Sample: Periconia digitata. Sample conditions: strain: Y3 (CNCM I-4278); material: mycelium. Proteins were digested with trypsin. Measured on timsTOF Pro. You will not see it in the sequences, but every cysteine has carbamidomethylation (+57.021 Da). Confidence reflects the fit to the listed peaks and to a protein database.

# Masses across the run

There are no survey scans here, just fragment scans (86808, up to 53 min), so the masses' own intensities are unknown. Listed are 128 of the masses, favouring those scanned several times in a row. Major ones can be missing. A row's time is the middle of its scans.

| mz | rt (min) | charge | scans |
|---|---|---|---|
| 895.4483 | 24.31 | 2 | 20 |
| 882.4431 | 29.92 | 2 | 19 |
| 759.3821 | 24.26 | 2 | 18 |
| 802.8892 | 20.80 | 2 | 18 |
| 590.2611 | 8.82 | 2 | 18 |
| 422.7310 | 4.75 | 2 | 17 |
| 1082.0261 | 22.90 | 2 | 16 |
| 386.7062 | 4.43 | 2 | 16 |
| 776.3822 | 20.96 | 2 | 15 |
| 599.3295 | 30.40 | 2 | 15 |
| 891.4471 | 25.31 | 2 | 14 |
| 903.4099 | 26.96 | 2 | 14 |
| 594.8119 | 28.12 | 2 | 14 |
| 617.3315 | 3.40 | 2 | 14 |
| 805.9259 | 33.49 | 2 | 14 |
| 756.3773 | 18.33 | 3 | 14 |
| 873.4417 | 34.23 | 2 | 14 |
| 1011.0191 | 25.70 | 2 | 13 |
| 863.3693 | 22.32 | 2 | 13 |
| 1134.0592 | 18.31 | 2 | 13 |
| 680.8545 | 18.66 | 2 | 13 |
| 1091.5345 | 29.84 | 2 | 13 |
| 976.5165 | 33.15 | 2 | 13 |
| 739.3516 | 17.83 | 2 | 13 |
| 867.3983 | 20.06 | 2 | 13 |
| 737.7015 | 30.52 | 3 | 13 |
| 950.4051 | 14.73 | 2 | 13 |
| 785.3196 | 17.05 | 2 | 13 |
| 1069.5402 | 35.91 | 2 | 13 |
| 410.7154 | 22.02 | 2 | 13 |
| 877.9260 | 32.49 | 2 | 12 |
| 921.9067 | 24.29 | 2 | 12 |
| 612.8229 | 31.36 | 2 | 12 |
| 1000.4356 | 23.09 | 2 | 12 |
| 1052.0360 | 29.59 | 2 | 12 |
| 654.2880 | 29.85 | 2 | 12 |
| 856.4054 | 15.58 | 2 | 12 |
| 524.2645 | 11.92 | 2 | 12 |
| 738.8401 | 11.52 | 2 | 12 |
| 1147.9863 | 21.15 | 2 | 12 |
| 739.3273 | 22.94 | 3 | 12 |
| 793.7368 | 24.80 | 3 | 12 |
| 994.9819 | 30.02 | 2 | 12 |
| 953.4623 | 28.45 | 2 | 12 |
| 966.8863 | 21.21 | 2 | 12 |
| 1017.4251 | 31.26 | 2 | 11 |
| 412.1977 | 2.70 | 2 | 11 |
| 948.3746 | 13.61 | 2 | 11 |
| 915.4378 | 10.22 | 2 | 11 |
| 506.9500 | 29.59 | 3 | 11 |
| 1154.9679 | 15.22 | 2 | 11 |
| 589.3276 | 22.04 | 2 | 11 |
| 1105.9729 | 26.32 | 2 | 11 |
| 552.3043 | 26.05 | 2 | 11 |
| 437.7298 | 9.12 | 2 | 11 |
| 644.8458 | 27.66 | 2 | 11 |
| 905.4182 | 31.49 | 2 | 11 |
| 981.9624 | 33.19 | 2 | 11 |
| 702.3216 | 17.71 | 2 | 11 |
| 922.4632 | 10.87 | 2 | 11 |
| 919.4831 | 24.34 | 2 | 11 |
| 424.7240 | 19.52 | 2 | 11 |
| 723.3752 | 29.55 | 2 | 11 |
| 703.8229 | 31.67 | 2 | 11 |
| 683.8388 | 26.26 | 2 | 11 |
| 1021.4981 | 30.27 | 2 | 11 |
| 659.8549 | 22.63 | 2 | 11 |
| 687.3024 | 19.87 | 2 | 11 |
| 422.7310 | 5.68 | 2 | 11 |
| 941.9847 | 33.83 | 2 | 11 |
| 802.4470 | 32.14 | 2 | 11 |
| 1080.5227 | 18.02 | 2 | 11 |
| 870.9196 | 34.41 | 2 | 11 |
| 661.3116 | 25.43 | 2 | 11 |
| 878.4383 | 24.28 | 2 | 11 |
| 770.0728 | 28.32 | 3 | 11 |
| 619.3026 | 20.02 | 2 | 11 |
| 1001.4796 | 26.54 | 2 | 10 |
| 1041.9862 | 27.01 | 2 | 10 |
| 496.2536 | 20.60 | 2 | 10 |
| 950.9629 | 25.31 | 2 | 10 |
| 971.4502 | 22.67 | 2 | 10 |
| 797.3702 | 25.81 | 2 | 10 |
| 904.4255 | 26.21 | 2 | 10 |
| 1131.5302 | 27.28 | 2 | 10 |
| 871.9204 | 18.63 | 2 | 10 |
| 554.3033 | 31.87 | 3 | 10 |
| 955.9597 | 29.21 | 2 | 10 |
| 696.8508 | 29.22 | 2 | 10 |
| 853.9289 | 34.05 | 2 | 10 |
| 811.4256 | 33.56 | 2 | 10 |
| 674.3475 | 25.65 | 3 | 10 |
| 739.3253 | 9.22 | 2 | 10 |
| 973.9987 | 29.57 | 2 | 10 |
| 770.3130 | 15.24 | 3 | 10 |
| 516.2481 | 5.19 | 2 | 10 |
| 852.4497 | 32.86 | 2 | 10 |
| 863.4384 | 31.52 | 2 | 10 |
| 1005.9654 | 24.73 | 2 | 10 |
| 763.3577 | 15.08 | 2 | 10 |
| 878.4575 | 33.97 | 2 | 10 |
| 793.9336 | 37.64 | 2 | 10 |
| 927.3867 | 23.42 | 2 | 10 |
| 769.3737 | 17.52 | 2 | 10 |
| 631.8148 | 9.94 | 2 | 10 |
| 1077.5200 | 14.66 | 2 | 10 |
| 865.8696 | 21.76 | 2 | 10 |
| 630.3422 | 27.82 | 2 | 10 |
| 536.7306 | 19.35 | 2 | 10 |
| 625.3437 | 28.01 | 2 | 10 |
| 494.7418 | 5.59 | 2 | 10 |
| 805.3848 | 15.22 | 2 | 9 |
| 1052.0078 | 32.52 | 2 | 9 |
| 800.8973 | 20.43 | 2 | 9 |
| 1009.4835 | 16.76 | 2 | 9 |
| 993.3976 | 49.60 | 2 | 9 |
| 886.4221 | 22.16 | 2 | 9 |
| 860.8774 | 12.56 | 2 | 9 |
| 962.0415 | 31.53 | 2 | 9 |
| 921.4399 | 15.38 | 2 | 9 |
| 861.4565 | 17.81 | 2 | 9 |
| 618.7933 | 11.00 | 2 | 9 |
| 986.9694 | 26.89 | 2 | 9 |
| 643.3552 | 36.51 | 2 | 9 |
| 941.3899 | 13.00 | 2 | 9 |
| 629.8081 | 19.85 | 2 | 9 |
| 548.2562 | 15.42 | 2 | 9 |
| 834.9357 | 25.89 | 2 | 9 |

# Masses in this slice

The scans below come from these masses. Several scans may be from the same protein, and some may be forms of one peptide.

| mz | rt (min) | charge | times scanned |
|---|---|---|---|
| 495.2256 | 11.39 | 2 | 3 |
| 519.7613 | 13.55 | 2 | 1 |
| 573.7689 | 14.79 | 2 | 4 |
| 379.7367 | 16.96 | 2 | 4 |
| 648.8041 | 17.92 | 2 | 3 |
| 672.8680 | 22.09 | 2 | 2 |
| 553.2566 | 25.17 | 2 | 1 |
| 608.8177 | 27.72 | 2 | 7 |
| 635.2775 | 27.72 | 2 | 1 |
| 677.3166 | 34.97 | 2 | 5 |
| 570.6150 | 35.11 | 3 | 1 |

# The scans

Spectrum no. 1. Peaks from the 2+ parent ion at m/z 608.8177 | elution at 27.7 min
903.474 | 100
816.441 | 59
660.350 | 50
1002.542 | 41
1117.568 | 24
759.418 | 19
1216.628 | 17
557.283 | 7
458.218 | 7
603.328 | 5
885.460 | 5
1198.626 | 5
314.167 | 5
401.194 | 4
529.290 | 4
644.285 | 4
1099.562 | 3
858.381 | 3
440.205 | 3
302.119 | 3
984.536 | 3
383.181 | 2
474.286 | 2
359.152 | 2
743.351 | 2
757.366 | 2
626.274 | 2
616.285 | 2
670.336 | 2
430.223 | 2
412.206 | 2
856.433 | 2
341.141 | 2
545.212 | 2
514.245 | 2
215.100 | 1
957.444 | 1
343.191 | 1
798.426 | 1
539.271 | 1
Match: VDVSGVGEDVLK, 0.99
Source protein: 60S ribosomal protein L6 (PDIGIT_LOCUS1943, A0A9W4U5S3)
Fragment ions: 903.474 is y9, 816.441 is y8, 660.350 is y6, 1002.542 is y10, 1117.568 is y11, 759.418 is y7, 1216.628 is precursor, 557.283 is b6, 458.218 is b5, 603.328 is y5, 885.460 is y9-H2O, 314.167 is b3, 401.194 is b4, 529.290 is a6, 1099.562 is y11-H2O, 858.381 is b9, 440.205 is b5-H2O, 984.536 is y10-H2O, 474.286 is y4, 359.152 is int(DVSG), 743.351 is b8, 430.223 is a5, 215.100 is b2, 957.444 is b10, 798.426 is y8-H2O, 539.271 is b6-H2O

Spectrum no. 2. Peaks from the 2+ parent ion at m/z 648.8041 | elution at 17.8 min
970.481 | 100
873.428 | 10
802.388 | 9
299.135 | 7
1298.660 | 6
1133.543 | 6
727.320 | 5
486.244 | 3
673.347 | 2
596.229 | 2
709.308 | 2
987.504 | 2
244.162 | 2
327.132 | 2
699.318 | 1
Match: YYPAEDNSLPK, 0.99
Source protein: 60S ribosomal protein L6 (PDIGIT_LOCUS1943, A0A9W4U5S3)
Fragment ions: 970.481 is y9, 873.428 is y8, 802.388 is y7, 299.135 is a2, 1133.543 is y10, 673.347 is y6, 244.162 is y2, 327.132 is b2

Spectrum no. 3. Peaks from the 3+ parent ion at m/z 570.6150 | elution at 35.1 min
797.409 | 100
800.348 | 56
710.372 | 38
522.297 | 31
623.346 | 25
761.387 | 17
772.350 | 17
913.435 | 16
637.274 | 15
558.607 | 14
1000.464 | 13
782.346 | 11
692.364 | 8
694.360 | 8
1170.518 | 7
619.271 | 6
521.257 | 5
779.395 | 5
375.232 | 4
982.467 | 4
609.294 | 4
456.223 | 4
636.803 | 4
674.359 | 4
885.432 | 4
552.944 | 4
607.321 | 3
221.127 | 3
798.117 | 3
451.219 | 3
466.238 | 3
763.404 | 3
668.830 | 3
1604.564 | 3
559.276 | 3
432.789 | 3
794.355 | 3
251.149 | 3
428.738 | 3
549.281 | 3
Match: EAHLADYLSSTFSLR, 0.90
Source protein: 60S ribosomal protein L6 (PDIGIT_LOCUS1943, A0A9W4U5S3)
Fragment ions: 797.409 is y7, 800.348 is b7, 710.372 is y6, 522.297 is y4, 623.346 is y5, 772.350 is a7, 913.435 is b8, 1000.464 is b9, 782.346 is b7-H2O, 692.364 is y6-H2O, 779.395 is y7-H2O, 375.232 is y3, 251.149 is int(HL)

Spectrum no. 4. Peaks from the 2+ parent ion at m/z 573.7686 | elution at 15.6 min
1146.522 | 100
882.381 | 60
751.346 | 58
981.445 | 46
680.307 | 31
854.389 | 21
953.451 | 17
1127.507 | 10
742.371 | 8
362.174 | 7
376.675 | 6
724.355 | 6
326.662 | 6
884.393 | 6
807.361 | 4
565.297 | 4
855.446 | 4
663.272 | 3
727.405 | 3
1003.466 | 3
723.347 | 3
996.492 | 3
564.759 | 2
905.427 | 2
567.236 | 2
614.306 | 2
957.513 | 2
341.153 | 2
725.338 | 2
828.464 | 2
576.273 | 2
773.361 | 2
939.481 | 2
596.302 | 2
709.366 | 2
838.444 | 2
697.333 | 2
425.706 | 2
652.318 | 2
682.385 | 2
Match: SSDRPHAMVF, 0.90
Source protein: 60S ribosomal protein L6 (PDIGIT_LOCUS1943, A0A9W4U5S3)
Fragment ions: 882.381 is b8, 751.346 is b7, 981.445 is b9, 680.307 is b6, 854.389 is a8, 663.272 is b6-NH3, 564.759 is precursor-H2O 2+, 652.318 is a6

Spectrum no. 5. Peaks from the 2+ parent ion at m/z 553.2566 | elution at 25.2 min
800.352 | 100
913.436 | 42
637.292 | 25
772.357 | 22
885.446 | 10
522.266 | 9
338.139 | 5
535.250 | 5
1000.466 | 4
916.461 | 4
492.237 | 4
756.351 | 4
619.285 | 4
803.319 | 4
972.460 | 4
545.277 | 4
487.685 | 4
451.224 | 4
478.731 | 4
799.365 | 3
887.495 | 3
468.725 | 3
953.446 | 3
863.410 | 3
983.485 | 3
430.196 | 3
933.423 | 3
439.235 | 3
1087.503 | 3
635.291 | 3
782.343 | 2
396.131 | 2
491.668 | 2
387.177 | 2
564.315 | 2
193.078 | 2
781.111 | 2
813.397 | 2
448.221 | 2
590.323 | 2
Relative to scan 3, the neutral mass is about 604.32 Da lighter. The peaks in common include that scan's b7, b8 and b9. Moved by the same mass: scan 3's y7 to 193.078 (y2 here).
Match: EAHLADYLSS, 0.99
Source protein: 60S ribosomal protein L6 (PDIGIT_LOCUS1943, A0A9W4U5S3)
Fragment ions: 800.352 is b7, 913.436 is b8, 637.292 is b6, 772.357 is a7, 885.446 is a8, 522.266 is b5, 338.139 is b3, 1000.466 is b9, 619.285 is b6-H2O, 451.224 is b4, 782.343 is b7-H2O, 193.078 is y2, 448.221 is b8-H2O 2+

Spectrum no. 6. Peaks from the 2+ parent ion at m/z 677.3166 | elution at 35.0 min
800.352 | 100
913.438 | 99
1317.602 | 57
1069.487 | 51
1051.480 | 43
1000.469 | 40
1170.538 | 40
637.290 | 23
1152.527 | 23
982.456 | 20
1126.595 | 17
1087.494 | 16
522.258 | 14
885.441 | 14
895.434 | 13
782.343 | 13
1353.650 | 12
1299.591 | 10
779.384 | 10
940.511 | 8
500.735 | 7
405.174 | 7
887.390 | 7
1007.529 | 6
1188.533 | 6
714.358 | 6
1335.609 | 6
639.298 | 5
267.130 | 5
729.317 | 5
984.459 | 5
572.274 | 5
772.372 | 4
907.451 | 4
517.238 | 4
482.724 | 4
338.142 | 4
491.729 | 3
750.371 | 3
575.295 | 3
Compared with scan 5, the neutral mass is about 248.12 Da heavier. Recurring here: that scan's b3, b5, b6, b7, b8 and b9.
Match: EAHLADYLSSTF, 0.99
Source protein: 60S ribosomal protein L6 (PDIGIT_LOCUS1943, A0A9W4U5S3)
Fragment ions: 800.352 is b7, 913.438 is b8, 1069.487 is b10-H2O, 1000.469 is b9, 1170.538 is b11-H2O, 637.290 is b6, 982.456 is b9-H2O, 1087.494 is b10, 522.258 is b5, 885.441 is a8, 895.434 is b8-H2O, 782.343 is b7-H2O, 500.735 is b9 2+, 1188.533 is b11, 267.130 is y2, 338.142 is b3, 491.729 is b9-H2O 2+

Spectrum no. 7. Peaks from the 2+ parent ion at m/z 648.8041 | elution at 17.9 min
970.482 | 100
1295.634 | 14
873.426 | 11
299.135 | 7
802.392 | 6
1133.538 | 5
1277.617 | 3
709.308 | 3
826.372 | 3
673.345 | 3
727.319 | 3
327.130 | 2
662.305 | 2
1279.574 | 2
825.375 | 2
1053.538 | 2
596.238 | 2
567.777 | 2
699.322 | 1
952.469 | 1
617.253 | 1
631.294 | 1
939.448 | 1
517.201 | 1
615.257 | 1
Same precursor as scan 2 and at about the same time. Shared peaks include scan 2's b2, y6, y7, y8, y9 and y10.
Match: YYPAEDNSLPK, 0.99
Source protein: 60S ribosomal protein L6 (PDIGIT_LOCUS1943, A0A9W4U5S3)
Fragment ions: 970.482 is y9, 873.426 is y8, 299.135 is a2, 802.392 is y7, 1133.538 is y10, 673.345 is y6, 327.130 is b2, 952.469 is y9-H2O

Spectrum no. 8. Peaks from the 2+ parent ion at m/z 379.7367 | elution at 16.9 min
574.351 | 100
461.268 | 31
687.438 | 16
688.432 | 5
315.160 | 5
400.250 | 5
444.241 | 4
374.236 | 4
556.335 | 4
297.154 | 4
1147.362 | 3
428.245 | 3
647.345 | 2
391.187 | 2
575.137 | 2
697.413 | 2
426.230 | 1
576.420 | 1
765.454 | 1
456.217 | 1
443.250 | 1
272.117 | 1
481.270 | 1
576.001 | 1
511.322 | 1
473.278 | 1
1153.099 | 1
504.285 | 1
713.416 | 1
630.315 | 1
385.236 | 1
Match: ALLSNIK, 0.85
Source protein: 60S ribosomal protein L6 (PDIGIT_LOCUS1943, A0A9W4U5S3)
Fragment ions: 574.351 is y5, 461.268 is y4, 687.438 is y6, 444.241 is y4-NH3, 374.236 is y3, 556.335 is y5-H2O, 481.270 is b5-H2O

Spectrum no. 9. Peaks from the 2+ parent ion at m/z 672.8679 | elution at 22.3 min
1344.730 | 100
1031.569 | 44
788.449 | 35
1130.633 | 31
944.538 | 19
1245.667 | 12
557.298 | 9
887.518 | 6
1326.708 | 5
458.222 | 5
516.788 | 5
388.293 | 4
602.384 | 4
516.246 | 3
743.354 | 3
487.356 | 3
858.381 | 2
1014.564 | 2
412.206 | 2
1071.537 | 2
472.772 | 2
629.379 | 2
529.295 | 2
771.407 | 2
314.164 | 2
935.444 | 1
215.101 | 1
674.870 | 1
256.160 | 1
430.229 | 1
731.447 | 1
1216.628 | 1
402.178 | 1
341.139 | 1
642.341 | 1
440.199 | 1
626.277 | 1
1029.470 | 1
Against scan 1, the neutral mass is about 128.10 Da heavier. Recurring here: scan 1's b2, b5, b8 and b9. Shifted by that mass: that scan's y4 to 602.384 (y5 here), y6 to 788.449 (y7 here), y7 to 887.518 (y8 here), y8 to 944.538 (y9 here), y9 to 1031.569 (y10 here).
Match: VDVSGVGEDVLKK, 0.99
Source protein: 60S ribosomal protein L6 (PDIGIT_LOCUS1943, A0A9W4U5S3)
Fragment ions: 1344.730 is precursor, 1031.569 is y10, 788.449 is y7, 1130.633 is y11, 944.538 is y9, 1245.667 is y12, 887.518 is y8, 458.222 is b5, 388.293 is y3, 602.384 is y5, 743.354 is b8, 487.356 is y4, 858.381 is b9, 472.772 is y9 2+, 215.101 is b2, 430.229 is a5

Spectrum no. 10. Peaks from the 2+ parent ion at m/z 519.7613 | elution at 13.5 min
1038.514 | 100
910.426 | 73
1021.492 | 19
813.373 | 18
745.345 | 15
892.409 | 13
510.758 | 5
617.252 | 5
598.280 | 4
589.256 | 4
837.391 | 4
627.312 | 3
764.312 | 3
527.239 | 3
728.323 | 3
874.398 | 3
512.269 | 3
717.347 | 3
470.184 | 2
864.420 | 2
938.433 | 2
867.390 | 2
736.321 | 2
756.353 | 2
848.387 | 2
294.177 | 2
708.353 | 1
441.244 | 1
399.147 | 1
Match: KPGEDAFFK, 0.99
Source protein: 60S ribosomal protein L6 (PDIGIT_LOCUS1943, A0A9W4U5S3)
Fragment ions: 1038.514 is precursor, 910.426 is y8, 813.373 is y7, 745.345 is b7, 892.409 is b8, 510.758 is precursor-H2O 2+, 617.252 is int(PGEDAF), 598.280 is b6, 627.312 is y5, 527.239 is b5, 728.323 is b7-NH3, 874.398 is b8-H2O, 717.347 is a7, 470.184 is int(PGEDA), 864.420 is a8, 756.353 is y6, 294.177 is y2, 441.244 is y3, 399.147 is int(PGED)

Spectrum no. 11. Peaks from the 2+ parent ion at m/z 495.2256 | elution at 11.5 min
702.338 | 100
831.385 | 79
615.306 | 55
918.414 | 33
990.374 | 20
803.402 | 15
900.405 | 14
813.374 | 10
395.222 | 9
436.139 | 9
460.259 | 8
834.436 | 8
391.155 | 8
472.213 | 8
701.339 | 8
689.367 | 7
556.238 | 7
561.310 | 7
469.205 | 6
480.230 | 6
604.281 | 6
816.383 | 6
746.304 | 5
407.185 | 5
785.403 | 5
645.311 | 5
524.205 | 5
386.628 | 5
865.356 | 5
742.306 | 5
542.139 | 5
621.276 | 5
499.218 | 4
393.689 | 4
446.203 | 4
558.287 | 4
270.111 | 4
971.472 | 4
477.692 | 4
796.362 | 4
Match: ASESGYFTK, 0.99
Source protein: 60S ribosomal protein L6 (PDIGIT_LOCUS1943, A0A9W4U5S3)
Fragment ions: 702.338 is y6, 831.385 is y7, 615.306 is y5, 918.414 is y8, 900.405 is y8-H2O, 813.374 is y7-H2O, 395.222 is y3, 469.205 is int(GYFT), 407.185 is y7-H2O 2+, 742.306 is b7, 558.287 is y4, 270.111 is b3-H2O

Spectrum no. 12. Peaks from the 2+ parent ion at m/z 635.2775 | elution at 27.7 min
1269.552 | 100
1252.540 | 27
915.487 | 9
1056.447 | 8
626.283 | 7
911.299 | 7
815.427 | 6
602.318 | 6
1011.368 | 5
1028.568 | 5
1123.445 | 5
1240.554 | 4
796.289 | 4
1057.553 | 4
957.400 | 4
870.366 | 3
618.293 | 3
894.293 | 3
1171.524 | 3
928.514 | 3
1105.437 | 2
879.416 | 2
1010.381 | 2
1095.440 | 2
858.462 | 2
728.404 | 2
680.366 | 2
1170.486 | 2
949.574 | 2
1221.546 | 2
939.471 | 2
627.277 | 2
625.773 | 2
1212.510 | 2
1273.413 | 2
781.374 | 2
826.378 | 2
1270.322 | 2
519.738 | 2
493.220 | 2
Match: VDVSGVGEDVLK, carrying an iron(III) ion in place of three protons (+52.911 Da) at an undetermined site, 0.40
Source protein: 60S ribosomal protein L6 (PDIGIT_LOCUS1943, A0A9W4U5S3), if the peptide is right
Fragment ions: 1269.552 is precursor, 626.283 is precursor-H2O 2+, 911.299 is b9, 1123.445 is b11, 1105.437 is b11-H2O, 1010.381 is b10, 1170.486 is y11

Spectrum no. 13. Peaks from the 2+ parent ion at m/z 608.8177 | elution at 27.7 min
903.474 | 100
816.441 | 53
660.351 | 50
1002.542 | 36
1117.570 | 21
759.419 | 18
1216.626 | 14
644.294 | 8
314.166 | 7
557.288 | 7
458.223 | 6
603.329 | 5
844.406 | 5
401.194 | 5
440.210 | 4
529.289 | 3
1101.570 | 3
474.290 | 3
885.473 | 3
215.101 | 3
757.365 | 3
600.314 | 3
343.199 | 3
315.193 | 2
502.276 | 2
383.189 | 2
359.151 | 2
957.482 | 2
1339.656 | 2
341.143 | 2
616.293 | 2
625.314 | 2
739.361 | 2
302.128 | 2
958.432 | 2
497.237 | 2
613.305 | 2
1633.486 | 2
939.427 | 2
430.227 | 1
The same precursor as scan 1 and at about the same time. Recurring here: scan 1's y4, y5, y6, y7, y8, y9, y10 and y11.
Match: VDVSGVGEDVLK, 0.99
Source protein: 60S ribosomal protein L6 (PDIGIT_LOCUS1943, A0A9W4U5S3)
Fragment ions: 903.474 is y9, 816.441 is y8, 660.351 is y6, 1002.542 is y10, 1117.570 is y11, 759.419 is y7, 1216.626 is precursor, 314.166 is b3, 557.288 is b6, 458.223 is b5, 603.329 is y5, 401.194 is b4, 440.210 is b5-H2O, 474.290 is y4, 885.473 is y9-H2O, 215.101 is b2, 600.314 is precursor-NH3 2+, 383.189 is b4-H2O, 359.151 is int(DVSG), 939.427 is b10-H2O, 430.227 is a5

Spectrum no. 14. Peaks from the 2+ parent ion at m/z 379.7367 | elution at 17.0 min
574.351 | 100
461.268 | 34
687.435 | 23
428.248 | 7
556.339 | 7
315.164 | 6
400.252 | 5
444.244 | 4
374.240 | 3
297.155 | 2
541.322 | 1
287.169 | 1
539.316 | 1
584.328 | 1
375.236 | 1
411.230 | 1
The same precursor as scan 8 and at about the same time. Shared peaks include scan 8's y3, y4, y5 and y6.
Match: ALLSNIK, 0.90
Source protein: 60S ribosomal protein L6 (PDIGIT_LOCUS1943, A0A9W4U5S3)
Fragment ions: 574.351 is y5, 461.268 is y4, 687.435 is y6, 428.248 is int(LLSN), 556.339 is y5-H2O, 315.164 is int(LSN), 444.244 is y4-NH3, 374.240 is y3, 297.155 is int(LSN-H2O)

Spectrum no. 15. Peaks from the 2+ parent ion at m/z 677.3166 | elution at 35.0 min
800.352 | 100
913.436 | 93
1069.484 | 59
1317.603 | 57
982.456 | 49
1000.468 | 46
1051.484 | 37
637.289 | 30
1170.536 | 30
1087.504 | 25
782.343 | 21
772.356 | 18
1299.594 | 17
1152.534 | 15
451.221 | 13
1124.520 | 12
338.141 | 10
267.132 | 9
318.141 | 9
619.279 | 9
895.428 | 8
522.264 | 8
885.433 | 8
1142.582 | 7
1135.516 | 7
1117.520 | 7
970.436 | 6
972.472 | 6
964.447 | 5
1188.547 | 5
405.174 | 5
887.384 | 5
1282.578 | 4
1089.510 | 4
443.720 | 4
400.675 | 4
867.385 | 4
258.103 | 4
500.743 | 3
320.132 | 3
Same precursor as scan 6 and at about the same time. Recurring here: that scan's b5, b6, b7, b8, b9, b10, b11 and y2.
Match: EAHLADYLSSTF, 0.99
Source protein: 60S ribosomal protein L6 (PDIGIT_LOCUS1943, A0A9W4U5S3)
Fragment ions: 800.352 is b7, 913.436 is b8, 1069.484 is b10-H2O, 982.456 is b9-H2O, 1000.468 is b9, 637.289 is b6, 1170.536 is b11-H2O, 1087.504 is b10, 782.343 is b7-H2O, 772.356 is a7, 338.141 is b3, 267.132 is y2, 619.279 is b6-H2O, 895.428 is b8-H2O, 522.264 is b5, 972.472 is a9, 1188.547 is b11, 320.132 is b3-H2O

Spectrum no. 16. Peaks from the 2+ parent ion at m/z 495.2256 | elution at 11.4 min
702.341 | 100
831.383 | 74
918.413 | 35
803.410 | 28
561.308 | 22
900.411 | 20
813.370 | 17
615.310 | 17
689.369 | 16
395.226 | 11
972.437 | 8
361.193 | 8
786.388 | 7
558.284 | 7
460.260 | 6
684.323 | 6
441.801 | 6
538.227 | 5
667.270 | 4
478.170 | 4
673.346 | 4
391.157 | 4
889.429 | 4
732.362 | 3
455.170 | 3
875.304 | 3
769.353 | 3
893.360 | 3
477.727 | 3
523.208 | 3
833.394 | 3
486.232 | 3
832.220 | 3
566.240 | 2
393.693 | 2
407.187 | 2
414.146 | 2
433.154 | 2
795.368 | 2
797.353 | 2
The same precursor as scan 11 and at about the same time. The peaks in common include that scan's y3, y4, y5, y6, y7 and y8.
Match: ASESGYFTK, 0.99
Source protein: 60S ribosomal protein L6 (PDIGIT_LOCUS1943, A0A9W4U5S3)
Fragment ions: 702.341 is y6, 831.383 is y7, 918.413 is y8, 900.411 is y8-H2O, 813.370 is y7-H2O, 615.310 is y5, 395.226 is y3, 558.284 is y4, 407.187 is y7-H2O 2+

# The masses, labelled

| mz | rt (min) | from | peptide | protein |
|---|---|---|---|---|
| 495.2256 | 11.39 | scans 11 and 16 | ASESGYFTK | 60S ribosomal protein L6 (A0A9W4U5S3) |
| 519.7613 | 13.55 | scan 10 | KPGEDAFFK | 60S ribosomal protein L6 (A0A9W4U5S3) |
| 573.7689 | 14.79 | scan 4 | SSDRPHAMVF | 60S ribosomal protein L6 (A0A9W4U5S3) |
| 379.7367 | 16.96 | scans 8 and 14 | ALLSNIK | 60S ribosomal protein L6 (A0A9W4U5S3) |
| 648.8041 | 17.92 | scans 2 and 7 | YYPAEDNSLPK | 60S ribosomal protein L6 (A0A9W4U5S3) |
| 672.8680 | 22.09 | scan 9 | VDVSGVGEDVLKK | 60S ribosomal protein L6 (A0A9W4U5S3) |
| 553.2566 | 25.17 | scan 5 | EAHLADYLSS | 60S ribosomal protein L6 (A0A9W4U5S3) |
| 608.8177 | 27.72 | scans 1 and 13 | VDVSGVGEDVLK | 60S ribosomal protein L6 (A0A9W4U5S3) |
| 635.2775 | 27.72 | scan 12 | VDVSGVGEDVLK with an iron(III) ion in place of three protons (+52.911 Da); the site is not settled (only a guess) | 60S ribosomal protein L6 (A0A9W4U5S3), if the peptide is right |
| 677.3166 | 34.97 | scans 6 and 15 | EAHLADYLSSTF | 60S ribosomal protein L6 (A0A9W4U5S3) |
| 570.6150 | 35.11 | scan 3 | EAHLADYLSSTFSLR | 60S ribosomal protein L6 (A0A9W4U5S3) |

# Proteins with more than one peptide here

- Scans 1, 2, 3, 4, 5, 6, 7, 8, 9, 10, 11, 13, 14, 15 and 16: 10 peptides of 60S ribosomal protein L6 (PDIGIT_LOCUS1943, A0A9W4U5S3). These scans cover residues 27-37, 109-130, 136-144, 168-174 and 176-200 of its 200 residues. Scan 12 may belong here too.